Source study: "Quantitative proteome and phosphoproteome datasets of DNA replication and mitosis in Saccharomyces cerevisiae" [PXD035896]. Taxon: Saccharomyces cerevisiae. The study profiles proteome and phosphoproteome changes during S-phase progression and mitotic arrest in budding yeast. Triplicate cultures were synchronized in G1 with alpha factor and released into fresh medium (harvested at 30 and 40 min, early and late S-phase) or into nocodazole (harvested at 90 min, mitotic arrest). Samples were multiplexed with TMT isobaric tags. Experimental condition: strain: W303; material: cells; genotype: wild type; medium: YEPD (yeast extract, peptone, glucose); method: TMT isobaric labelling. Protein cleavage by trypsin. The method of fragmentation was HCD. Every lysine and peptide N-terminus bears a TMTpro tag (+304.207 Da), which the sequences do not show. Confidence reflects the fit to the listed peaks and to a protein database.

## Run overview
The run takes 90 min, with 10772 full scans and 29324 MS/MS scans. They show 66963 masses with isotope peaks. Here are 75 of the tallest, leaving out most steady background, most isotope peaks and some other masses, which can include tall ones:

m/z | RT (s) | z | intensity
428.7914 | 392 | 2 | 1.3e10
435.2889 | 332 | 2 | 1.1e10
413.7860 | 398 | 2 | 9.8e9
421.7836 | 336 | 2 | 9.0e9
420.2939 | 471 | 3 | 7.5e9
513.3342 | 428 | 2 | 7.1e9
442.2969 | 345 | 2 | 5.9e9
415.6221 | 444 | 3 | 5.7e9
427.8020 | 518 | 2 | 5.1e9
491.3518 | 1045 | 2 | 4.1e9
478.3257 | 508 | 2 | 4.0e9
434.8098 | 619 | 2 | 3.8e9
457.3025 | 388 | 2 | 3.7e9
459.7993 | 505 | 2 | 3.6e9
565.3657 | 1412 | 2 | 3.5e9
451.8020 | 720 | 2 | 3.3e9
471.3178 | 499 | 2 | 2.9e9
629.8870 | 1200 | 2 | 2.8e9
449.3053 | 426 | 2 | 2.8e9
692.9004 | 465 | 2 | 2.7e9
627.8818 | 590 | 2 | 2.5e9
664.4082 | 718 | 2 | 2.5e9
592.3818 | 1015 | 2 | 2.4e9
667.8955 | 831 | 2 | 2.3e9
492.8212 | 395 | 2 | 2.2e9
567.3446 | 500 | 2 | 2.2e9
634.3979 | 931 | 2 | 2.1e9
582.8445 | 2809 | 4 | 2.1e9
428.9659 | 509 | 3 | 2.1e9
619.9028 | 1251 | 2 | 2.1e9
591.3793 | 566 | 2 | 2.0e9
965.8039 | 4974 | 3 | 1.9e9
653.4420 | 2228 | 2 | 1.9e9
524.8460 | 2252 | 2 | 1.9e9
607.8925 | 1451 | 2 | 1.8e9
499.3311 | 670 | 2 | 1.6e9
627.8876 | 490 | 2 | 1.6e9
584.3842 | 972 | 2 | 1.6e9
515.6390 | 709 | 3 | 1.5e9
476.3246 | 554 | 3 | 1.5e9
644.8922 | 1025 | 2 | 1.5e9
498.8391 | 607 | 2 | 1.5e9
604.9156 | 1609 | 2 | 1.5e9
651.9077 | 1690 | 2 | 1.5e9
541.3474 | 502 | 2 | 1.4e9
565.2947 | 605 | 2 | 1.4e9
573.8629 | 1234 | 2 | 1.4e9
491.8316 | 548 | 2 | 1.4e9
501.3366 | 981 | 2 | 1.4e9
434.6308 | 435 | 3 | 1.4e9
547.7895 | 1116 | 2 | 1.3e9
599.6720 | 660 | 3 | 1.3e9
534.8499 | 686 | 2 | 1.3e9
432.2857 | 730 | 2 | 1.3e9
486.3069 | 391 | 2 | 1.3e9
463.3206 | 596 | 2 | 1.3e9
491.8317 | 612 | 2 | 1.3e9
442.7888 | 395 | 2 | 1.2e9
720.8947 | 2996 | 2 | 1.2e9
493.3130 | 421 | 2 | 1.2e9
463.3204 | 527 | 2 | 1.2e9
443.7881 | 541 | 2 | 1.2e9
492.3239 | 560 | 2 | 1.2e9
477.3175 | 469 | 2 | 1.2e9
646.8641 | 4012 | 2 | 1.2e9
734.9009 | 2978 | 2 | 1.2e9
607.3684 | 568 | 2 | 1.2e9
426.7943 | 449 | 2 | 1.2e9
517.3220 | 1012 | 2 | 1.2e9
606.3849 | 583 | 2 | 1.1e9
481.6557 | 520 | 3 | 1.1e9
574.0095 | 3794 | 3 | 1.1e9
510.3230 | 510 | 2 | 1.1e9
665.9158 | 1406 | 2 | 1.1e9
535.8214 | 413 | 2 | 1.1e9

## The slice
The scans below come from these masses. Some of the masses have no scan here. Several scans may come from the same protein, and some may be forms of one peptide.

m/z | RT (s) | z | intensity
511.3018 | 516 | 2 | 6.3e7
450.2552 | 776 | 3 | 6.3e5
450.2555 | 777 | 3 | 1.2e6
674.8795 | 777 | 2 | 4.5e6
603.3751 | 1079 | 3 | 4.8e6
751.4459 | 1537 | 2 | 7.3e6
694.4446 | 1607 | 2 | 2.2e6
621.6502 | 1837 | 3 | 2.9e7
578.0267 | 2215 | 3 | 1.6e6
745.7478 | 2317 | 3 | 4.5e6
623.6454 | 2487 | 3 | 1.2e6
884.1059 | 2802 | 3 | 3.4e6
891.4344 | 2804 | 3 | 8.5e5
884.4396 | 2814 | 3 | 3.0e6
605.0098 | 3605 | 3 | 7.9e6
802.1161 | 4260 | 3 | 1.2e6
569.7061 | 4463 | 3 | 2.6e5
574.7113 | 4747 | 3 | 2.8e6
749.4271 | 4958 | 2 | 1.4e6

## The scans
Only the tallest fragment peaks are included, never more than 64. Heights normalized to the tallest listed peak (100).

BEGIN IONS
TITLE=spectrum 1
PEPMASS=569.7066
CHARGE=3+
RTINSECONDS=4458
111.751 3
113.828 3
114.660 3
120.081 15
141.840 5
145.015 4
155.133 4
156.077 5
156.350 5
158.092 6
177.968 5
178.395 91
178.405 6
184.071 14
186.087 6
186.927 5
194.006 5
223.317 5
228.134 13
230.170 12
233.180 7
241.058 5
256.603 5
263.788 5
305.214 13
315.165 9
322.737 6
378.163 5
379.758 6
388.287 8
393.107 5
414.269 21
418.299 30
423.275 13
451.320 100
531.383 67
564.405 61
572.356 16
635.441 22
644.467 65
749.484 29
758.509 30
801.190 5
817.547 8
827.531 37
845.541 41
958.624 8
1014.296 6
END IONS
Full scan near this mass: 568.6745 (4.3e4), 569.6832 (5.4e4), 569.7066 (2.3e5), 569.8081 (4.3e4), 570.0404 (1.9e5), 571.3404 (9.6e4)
Fragment annotation: 451.320 y1, 564.405 y2, 635.441 y3, 749.484 y4, 418.299 b1, 531.383 b2, 644.467 b3, 758.509 b4, 845.541 b5, 958.624 b6, 423.275 y5-NH3^2+, 827.531 b5-H2O, 817.547 a5, 158.092 int(NA-CO), 186.087 int(NA), 228.134 int(LN), 315.165 int(LNS), 305.214 whole tag
Sequence: LLLNSLNALK
Match probability: 99%

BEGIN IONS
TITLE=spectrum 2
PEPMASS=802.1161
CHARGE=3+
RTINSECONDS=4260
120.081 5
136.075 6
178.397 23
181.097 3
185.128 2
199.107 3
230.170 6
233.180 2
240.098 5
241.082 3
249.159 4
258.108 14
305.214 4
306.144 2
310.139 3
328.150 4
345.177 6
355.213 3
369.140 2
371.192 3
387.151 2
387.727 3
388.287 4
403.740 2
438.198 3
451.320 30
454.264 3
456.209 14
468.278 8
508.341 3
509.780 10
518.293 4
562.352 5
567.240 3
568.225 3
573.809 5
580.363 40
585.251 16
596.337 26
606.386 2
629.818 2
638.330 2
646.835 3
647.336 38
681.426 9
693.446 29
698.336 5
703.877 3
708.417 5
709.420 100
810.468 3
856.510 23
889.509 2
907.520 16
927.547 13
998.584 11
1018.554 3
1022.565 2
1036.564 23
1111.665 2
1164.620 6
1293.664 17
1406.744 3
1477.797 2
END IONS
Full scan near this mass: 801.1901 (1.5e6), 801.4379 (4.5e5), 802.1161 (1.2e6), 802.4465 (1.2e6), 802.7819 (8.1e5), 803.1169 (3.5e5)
Fragment annotation: 451.320 y1, 580.363 y2, 693.446 y3, 856.510 y4, 927.547 y5, 998.584 y6, 1111.665 y7, 468.278 b1, 596.337 b2, 709.420 b3, 907.520 b5, 1036.564 b6, 1164.620 b7, 1293.664 b8, 1406.744 b9, 1477.797 b10, 562.352 y2-H2O, 889.509 b5-H2O, 1018.554 b6-H2O, 681.426 a3, 181.097 int(PT-H2O), 185.128 int(IA), 199.107 int(PT), 240.098 int(EQ-H2O), 258.108 int(EQ), 306.144 int(AAY), 310.139 int(PTE-H2O), 328.150 int(PTE), 369.140 int(EQE-H2O), 371.192 int(QEI), 387.151 int(EQE), 456.209 int(PTEQ), 585.251 int(PTEQE), 698.336 int(PTEQEI), 136.075 imm. Y, 305.214 whole tag
Sequence: YQLPTEQEIAAYIEK
Match probability: 99%

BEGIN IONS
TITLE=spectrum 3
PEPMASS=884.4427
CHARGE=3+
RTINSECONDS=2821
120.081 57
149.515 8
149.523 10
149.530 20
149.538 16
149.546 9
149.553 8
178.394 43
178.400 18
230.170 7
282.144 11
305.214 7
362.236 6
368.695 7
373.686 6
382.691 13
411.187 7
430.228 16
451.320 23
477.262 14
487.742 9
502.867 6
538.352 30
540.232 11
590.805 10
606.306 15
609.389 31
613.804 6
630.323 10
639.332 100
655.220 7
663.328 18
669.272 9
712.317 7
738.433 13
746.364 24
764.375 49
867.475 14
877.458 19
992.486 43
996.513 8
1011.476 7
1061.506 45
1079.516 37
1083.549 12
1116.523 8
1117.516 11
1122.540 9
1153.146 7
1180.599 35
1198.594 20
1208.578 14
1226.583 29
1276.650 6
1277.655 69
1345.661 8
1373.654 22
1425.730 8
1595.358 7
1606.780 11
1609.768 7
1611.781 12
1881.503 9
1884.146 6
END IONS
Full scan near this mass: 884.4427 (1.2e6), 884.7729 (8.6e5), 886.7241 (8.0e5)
Fragment annotation: 451.320 y1, 538.352 y2, 609.389 y3, 738.433 y4, 867.475 y5, 996.513 y6, 1083.549 y7, 1180.599 y8, 590.805 y8^2+, 1277.655 y9, 639.332 y9^2+, 362.236 b1, 477.262 b2, 606.306 b3, 663.328 b4, 764.375 b5, 877.458 b6, 992.486 b7, 1079.516 b8, 1226.583 b9, 1373.654 b10, 630.323 y9-H2O^2+, 746.364 b5-H2O, 1061.506 b8-H2O, 1208.578 b9-H2O, 1198.594 a9, 1345.661 a10, 282.144 int(PPS), 411.187 int(PPSE), 540.232 int(PPSEE), 669.272 int(PPSEEE), 120.081 imm. F, 305.214 whole tag
Sequence: GDEGTLDSFFPPSEEEASK selected as M+1
Match probability: 99%

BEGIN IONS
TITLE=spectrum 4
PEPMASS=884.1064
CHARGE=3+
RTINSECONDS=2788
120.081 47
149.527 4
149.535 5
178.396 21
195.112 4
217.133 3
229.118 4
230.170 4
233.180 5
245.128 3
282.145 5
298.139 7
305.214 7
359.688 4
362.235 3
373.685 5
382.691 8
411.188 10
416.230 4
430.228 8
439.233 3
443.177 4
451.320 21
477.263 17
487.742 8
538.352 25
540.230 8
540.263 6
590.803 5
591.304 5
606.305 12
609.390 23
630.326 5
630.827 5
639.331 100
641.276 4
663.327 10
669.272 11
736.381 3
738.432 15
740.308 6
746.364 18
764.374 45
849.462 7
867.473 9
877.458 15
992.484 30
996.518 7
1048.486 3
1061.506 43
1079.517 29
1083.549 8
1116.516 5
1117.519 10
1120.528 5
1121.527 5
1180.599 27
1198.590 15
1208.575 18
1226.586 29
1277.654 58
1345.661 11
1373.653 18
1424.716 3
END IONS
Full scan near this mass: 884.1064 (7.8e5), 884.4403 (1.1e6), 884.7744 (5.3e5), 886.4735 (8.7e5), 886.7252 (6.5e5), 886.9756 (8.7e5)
Fragment annotation: 451.320 y1, 538.352 y2, 609.390 y3, 738.432 y4, 867.473 y5, 996.518 y6, 1083.549 y7, 1180.599 y8, 590.803 y8^2+, 1277.654 y9, 639.331 y9^2+, 1424.716 y10, 362.235 b1, 477.263 b2, 606.305 b3, 663.327 b4, 764.374 b5, 877.458 b6, 992.484 b7, 1079.517 b8, 1226.586 b9, 1373.653 b10, 849.462 y5-H2O, 630.326 y9-H2O^2+, 746.364 b5-H2O, 1061.506 b8-H2O, 1208.575 b9-H2O, 736.381 a5, 1198.590 a9, 1345.661 a10, 195.112 int(PP), 217.133 int(FP-CO), 229.118 int(LD), 245.128 int(FP), 282.145 int(PPS), 411.188 int(PPSE), 443.177 int(PSEE), 540.230 int(PPSEE), 669.272 int(PPSEEE), 120.081 imm. F, 305.214 whole tag, 591.304 y8^2+ M+1, 630.827 y9-H2O^2+ M+1
Sequence: GDEGTLDSFFPPSEEEASK
Match probability: 99%

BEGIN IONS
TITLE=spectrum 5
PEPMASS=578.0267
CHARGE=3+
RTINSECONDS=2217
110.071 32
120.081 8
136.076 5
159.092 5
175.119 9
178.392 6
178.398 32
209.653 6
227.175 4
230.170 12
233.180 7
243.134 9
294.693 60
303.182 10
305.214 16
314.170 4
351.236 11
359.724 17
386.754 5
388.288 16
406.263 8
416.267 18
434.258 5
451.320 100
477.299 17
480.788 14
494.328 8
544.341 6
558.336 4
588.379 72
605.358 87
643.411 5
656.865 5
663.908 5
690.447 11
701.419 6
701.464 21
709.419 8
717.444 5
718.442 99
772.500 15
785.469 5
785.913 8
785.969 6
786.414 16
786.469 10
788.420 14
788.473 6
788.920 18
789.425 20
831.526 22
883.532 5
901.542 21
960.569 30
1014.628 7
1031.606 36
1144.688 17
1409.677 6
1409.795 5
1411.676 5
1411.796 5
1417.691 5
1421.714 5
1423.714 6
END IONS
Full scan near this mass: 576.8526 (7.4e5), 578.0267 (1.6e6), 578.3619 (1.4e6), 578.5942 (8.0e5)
Fragment annotation: 451.320 y1, 588.379 y2, 294.693 y2^2+, 701.464 y3, 351.236 y3^2+, 772.500 y4, 386.754 y4^2+, 901.542 y5, 1014.628 y6, 663.908 y9^2+, 406.263 b1, 477.299 b2, 605.358 b3, 718.442 b4, 831.526 b5, 960.569 b6, 1031.606 b7, 1144.688 b8, 883.532 y5-H2O, 701.419 b4-NH3, 690.447 a4, 227.175 int(LI), 243.134 int(IE), 314.170 int(IEA), 110.071 imm. H, 305.214 whole tag
Sequence: TAQLIEALHK
Match probability: 99%

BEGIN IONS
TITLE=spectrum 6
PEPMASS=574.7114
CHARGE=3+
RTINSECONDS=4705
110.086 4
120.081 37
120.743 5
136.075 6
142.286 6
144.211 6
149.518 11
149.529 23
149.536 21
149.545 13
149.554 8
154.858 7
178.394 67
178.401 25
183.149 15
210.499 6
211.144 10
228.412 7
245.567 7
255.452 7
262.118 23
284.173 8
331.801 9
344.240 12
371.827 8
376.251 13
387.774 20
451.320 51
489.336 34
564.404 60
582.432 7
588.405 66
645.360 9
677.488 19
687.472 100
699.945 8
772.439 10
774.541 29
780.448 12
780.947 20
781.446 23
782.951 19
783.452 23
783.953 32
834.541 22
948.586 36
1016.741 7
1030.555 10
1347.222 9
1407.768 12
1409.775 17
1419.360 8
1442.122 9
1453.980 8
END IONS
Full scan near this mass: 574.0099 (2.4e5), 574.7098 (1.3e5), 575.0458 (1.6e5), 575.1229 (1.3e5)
Fragment annotation: 451.320 y1, 564.404 y2, 677.488 y3, 774.541 y4, 387.774 y4^2+, 376.251 b1, 489.336 b2, 588.405 b3, 687.472 b4, 834.541 b5, 948.586 b6, 183.149 int(PL-CO), 211.144 int(PL), 262.118 int(FN), 120.081 imm. F
Sequence: ALVVFNPLLK
Match probability: 99%

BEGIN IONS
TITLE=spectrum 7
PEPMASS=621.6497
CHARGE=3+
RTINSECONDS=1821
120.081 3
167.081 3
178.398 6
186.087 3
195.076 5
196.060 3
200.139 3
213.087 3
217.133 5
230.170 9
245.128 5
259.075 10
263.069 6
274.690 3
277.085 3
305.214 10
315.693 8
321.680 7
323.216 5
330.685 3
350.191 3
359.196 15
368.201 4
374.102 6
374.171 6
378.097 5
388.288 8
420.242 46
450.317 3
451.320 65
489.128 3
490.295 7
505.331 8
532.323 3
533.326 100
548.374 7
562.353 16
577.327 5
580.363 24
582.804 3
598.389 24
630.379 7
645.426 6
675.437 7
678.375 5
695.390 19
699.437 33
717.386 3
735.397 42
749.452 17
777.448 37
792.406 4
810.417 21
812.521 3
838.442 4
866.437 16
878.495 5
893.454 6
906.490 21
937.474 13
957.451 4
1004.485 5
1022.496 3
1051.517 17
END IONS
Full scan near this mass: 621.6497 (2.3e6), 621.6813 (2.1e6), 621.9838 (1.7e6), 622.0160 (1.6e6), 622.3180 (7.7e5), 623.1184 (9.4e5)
Fragment annotation: 451.320 y1, 580.363 y2, 695.390 y3, 810.417 y4, 957.451 y5, 420.242 b1, 533.326 b2, 630.379 b3, 777.448 b4, 906.490 b5, 562.353 y2-H2O, 792.406 y4-H2O, 893.454 y5-CH4SO, 1022.496 y6-CH4SO, 505.331 a2, 749.452 a4, 878.495 a5, 217.133 int(PF-CO), 245.128 int(PF), 259.075 int(EM[Oxidation]-H2O), 263.069 int(M[Oxidation]D), 277.085 int(EM[Oxidation]), 374.171 int(PFE), 378.097 int(M[Oxidation]DD), 120.081 imm. F, 305.214 whole tag
Sequence: DLPFEM[Oxidation]DDEK
Match probability: 99%

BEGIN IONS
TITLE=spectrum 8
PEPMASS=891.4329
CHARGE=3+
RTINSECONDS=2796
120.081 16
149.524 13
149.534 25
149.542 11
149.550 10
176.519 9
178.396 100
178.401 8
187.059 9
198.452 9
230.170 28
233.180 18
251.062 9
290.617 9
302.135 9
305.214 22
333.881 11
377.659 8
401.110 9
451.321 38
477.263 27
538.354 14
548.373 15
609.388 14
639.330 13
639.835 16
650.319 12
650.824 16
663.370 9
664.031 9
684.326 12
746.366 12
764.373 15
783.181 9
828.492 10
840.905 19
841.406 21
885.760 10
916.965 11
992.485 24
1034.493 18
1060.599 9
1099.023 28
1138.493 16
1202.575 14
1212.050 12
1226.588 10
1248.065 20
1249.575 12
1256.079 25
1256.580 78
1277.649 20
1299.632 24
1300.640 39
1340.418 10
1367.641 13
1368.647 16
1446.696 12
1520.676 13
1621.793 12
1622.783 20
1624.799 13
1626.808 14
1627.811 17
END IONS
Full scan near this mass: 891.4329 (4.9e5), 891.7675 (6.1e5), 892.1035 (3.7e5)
Relative to scan 4, this peptide measures about 21.98 Da heavier. Shared peaks include that scan's b2, b5, b7, b9, y1, y2 and y3. Shifted by that mass, divided by the ion's charge: scan 4's y8 to 1202.575, y9 to 1299.632, y9^2+ to 650.319, y10 to 1446.696.
Fragment annotation: 451.321 y1, 538.354 y2, 609.388 y3, 1202.575 y8, 1299.632 y9, 650.319 y9^2+, 1446.696 y10, 840.905 y12^2+, 477.263 b2, 764.373 b5, 992.485 b7, 1226.588 b9, 746.366 b5-H2O, 885.760 p-NH3^3+, 120.081 imm. F, 305.214 whole tag, 650.824 y9^2+ M+1, 841.406 y12^2+ M+1
Sequence: GDEGTLDSFFPPSEEEASK and a sodium ion in place of a proton (+21.982 Da), position not fixed by the fragments
Match probability: 90%

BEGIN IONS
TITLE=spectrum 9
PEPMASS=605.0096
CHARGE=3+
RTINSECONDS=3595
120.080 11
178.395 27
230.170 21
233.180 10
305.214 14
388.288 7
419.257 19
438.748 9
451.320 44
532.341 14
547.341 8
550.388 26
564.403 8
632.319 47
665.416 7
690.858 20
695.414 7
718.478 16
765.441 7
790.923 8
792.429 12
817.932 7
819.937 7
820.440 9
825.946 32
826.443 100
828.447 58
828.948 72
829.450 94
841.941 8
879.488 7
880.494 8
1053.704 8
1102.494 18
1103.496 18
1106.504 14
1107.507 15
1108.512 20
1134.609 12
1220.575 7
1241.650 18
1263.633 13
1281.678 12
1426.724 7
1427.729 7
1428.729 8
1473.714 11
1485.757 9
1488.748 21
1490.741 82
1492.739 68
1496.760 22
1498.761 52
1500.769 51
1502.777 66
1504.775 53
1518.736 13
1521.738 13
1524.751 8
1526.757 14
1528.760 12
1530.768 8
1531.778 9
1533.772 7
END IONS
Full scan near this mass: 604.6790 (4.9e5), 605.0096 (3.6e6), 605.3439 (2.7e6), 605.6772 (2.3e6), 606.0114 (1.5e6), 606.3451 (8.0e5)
Fragment annotation: -
Sequence: not identified

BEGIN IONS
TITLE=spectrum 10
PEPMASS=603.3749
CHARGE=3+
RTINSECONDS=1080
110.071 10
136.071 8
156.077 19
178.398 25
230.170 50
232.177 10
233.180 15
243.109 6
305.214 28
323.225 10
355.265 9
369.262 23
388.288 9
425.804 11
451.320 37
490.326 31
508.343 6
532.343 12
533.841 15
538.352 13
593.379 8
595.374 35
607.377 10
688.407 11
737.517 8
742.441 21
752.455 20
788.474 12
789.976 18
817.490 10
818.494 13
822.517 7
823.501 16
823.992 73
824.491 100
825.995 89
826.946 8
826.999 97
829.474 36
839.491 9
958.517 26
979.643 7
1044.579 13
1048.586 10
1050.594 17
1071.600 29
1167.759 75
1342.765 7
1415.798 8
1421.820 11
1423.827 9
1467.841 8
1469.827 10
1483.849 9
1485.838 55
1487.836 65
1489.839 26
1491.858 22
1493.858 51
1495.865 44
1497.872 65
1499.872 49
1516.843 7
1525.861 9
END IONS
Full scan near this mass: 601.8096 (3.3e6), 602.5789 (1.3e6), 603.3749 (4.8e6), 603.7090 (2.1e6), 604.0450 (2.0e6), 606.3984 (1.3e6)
Fragment annotation: 451.320 y1, 742.441 y3, 829.474 y4, 958.517 y5, 1071.600 y6, 737.517 b1, 369.262 b1^2+, 425.804 b2^2+, 979.643 b3, 490.326 b3^2+, 533.841 b4^2+, 305.214 whole tag
Sequence: KLESQYK
Match probability: 75%
Also possible: another sequence or form (25%)

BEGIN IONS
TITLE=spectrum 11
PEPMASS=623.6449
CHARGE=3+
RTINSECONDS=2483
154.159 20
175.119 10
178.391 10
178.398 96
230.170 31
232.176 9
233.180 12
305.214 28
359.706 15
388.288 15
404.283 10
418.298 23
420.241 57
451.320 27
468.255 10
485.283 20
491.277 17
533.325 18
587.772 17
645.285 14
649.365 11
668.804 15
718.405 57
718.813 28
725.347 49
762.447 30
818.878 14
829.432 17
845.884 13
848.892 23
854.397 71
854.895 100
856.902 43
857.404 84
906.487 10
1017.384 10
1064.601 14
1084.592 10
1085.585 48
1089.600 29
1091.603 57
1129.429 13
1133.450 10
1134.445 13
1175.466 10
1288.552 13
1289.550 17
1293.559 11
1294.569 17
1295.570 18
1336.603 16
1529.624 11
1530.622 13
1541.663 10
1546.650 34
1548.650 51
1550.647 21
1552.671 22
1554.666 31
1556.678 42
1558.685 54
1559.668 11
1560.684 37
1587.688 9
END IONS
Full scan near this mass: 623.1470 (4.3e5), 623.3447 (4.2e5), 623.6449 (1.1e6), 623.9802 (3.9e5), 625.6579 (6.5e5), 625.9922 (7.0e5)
Fragment annotation: 451.320 y1, 1336.603 y8, 668.804 y8^2+, 725.347 y9^2+, 420.241 b1, 533.325 b2, 906.487 b5, 305.214 whole tag
Sequence: DLPFEMDDEK, carrying a sodium ion in place of a proton (+21.982 Da) at an undetermined site
Match probability: 40%
Also possible: another sequence or form (60%)

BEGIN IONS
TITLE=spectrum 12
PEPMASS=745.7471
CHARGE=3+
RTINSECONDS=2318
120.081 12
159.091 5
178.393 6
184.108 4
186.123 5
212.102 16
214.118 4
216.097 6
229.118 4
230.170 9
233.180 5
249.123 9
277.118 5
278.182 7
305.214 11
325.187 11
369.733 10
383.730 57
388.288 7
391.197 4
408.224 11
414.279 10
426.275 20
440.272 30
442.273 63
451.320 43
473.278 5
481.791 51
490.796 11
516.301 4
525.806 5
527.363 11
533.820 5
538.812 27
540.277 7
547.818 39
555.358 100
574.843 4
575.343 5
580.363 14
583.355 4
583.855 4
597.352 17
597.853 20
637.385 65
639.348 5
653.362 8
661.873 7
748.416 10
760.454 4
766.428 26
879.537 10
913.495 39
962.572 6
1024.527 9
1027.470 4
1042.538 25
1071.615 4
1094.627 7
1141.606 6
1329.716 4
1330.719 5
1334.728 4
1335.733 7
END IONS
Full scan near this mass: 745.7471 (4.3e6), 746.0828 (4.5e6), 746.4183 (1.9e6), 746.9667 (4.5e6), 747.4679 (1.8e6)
Fragment annotation: 451.320 y1, 580.363 y2, 637.385 y3, 766.428 y4, 913.495 y5, 1042.538 y6, 1141.606 y7, 442.273 b1, 555.358 b2, 278.182 b2^2+, 383.730 b4^2+, 879.537 b5, 440.272 b5^2+, 490.796 b6^2+, 1094.627 b7, 547.818 b7^2+, 597.352 b8^2+, 661.873 b9^2+, 748.416 y4-H2O, 1024.527 y6-H2O, 962.572 b6-H2O, 481.791 b6-H2O^2+, 538.812 b7-H2O^2+, 653.362 b9-NH3^2+, 414.279 a1, 527.363 a2, 184.108 int(PN-CO), 186.123 int(NV-CO), 212.102 int(PN), 214.118 int(NV), 216.097 int(TN), 229.118 int(VE), 249.123 int(EF-CO), 277.118 int(EF), 325.187 int(LPN), 540.277 int(PNLTN), 639.348 int(PNLTNV), 120.081 imm. F, 305.214 whole tag, 597.853 b8^2+ M+1
Sequence: HLPNLTNVEFEGEK
Match probability: 99%

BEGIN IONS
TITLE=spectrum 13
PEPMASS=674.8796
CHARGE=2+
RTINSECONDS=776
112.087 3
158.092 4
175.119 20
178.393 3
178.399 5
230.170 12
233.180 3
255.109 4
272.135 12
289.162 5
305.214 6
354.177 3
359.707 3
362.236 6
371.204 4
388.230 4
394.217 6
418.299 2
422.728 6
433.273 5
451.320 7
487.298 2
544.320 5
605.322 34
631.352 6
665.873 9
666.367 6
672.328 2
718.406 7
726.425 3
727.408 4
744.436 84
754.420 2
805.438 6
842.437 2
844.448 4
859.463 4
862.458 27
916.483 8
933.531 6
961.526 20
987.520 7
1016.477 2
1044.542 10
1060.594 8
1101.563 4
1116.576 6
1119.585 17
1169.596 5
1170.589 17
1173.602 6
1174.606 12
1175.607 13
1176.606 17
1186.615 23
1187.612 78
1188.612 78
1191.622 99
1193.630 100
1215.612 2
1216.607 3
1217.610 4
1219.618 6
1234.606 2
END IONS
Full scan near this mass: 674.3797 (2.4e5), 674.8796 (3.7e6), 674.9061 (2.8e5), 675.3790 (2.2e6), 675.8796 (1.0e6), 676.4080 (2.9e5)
Fragment annotation: 175.119 y1, 289.162 y2, 388.230 y3, 487.298 y4, 544.320 y5, 631.352 y6, 744.436 y7, 859.463 y8, 916.483 y9, 987.520 y10, 362.236 b1, 433.273 b2, 605.322 b4, 718.406 b5, 805.438 b6, 862.458 b7, 961.526 b8, 1060.594 b9, 158.092 y1-NH3, 272.135 y2-NH3, 371.204 y3-NH3, 726.425 y7-H2O, 727.408 y7-NH3, 842.437 y8-NH3, 844.448 b7-H2O, 933.531 a8, 665.873 p-H2O^2+, 666.367 p-NH3^2+, 112.087 imm. R-NH3, 305.214 whole tag
Sequence: GAGDLSGVVNR
Match probability: 99%

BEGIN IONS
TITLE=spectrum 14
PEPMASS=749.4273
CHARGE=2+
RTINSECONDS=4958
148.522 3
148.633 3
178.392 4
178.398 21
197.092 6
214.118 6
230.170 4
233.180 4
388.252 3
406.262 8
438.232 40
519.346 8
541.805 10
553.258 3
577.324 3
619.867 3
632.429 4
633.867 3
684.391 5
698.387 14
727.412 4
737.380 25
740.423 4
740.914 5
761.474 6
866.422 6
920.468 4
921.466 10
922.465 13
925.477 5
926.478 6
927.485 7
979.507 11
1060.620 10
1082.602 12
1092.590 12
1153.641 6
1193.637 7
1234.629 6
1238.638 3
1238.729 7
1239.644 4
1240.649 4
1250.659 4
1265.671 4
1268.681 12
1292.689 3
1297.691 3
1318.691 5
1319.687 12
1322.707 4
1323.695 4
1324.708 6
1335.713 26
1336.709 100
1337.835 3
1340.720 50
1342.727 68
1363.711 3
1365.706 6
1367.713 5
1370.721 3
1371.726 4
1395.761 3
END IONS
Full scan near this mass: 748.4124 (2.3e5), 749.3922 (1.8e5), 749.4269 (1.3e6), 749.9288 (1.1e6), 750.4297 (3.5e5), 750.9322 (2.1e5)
Fragment annotation: -
Sequence: no reliable match

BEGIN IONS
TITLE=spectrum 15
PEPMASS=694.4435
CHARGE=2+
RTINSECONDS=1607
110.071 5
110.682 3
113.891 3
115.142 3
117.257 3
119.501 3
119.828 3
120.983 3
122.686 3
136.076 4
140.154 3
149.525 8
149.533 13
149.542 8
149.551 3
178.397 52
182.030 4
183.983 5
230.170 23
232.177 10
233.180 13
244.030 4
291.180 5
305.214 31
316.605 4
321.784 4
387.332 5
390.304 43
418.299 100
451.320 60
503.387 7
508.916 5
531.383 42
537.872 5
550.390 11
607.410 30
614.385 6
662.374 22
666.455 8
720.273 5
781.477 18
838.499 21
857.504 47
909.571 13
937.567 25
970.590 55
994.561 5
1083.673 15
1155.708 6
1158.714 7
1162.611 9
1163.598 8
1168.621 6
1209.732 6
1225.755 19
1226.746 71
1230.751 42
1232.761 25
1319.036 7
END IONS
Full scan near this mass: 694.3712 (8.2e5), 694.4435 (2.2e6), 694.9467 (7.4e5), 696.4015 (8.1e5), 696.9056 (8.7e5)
Fragment annotation: 451.320 y1, 550.390 y2, 607.410 y3, 857.504 y5, 970.590 y6, 418.299 b1, 531.383 b2, 781.477 b4, 838.499 b5, 937.567 b6, 390.304 a1, 503.387 a2, 666.455 a3, 909.571 a6, 136.076 imm. Y, 305.214 whole tag
Sequence: IIYSGVK
Match probability: 95%

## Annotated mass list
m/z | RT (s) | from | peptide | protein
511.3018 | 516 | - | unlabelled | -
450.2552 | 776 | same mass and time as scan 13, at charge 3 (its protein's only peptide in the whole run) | GAGDLSGVVNR | MRPS12 (rests on one peptide)
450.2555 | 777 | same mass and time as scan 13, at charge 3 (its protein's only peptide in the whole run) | GAGDLSGVVNR | MRPS12 (rests on one peptide)
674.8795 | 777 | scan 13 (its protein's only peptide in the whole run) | GAGDLSGVVNR | MRPS12 (rests on one peptide)
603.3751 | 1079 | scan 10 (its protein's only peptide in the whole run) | KLESQYK (uncertain) | RKR1, if the peptide is right (rests on one peptide)
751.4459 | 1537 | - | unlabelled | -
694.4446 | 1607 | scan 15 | IIYSGVK | NCL1
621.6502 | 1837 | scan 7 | DLPFEM[Oxidation]DDEK | FSH1
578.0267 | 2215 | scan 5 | TAQLIEALHK | NCL1
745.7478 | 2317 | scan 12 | HLPNLTNVEFEGEK | NCL1
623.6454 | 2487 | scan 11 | DLPFEMDDEK + a sodium ion in place of a proton (+21.982 Da) (site open) (only a guess) | FSH1, if the peptide is right
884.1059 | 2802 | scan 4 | GDEGTLDSFFPPSEEEASK | a variant or close relative of NCL1
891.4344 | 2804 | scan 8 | GDEGTLDSFFPPSEEEASK and a sodium ion in place of a proton (+21.982 Da), position not fixed by the fragments | a variant or close relative of NCL1
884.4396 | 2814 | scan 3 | GDEGTLDSFFPPSEEEASK selected as M+1 | a variant or close relative of NCL1
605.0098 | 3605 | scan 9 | unlabelled | -
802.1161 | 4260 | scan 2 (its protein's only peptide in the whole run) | YQLPTEQEIAAYIEK | EHD3 (rests on one peptide)
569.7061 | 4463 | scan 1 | LLLNSLNALK | MDN1
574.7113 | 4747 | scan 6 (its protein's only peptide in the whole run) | ALVVFNPLLK | MRPS9 (rests on one peptide)
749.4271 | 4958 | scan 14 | unlabelled | -

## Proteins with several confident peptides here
- Scans 3, 4, 5, 8, 12 and 15: 4 peptides of Multisite-specific tRNA:(cytosine-C(5))-methyltransferase (NCL1, P38205) or of its close relatives.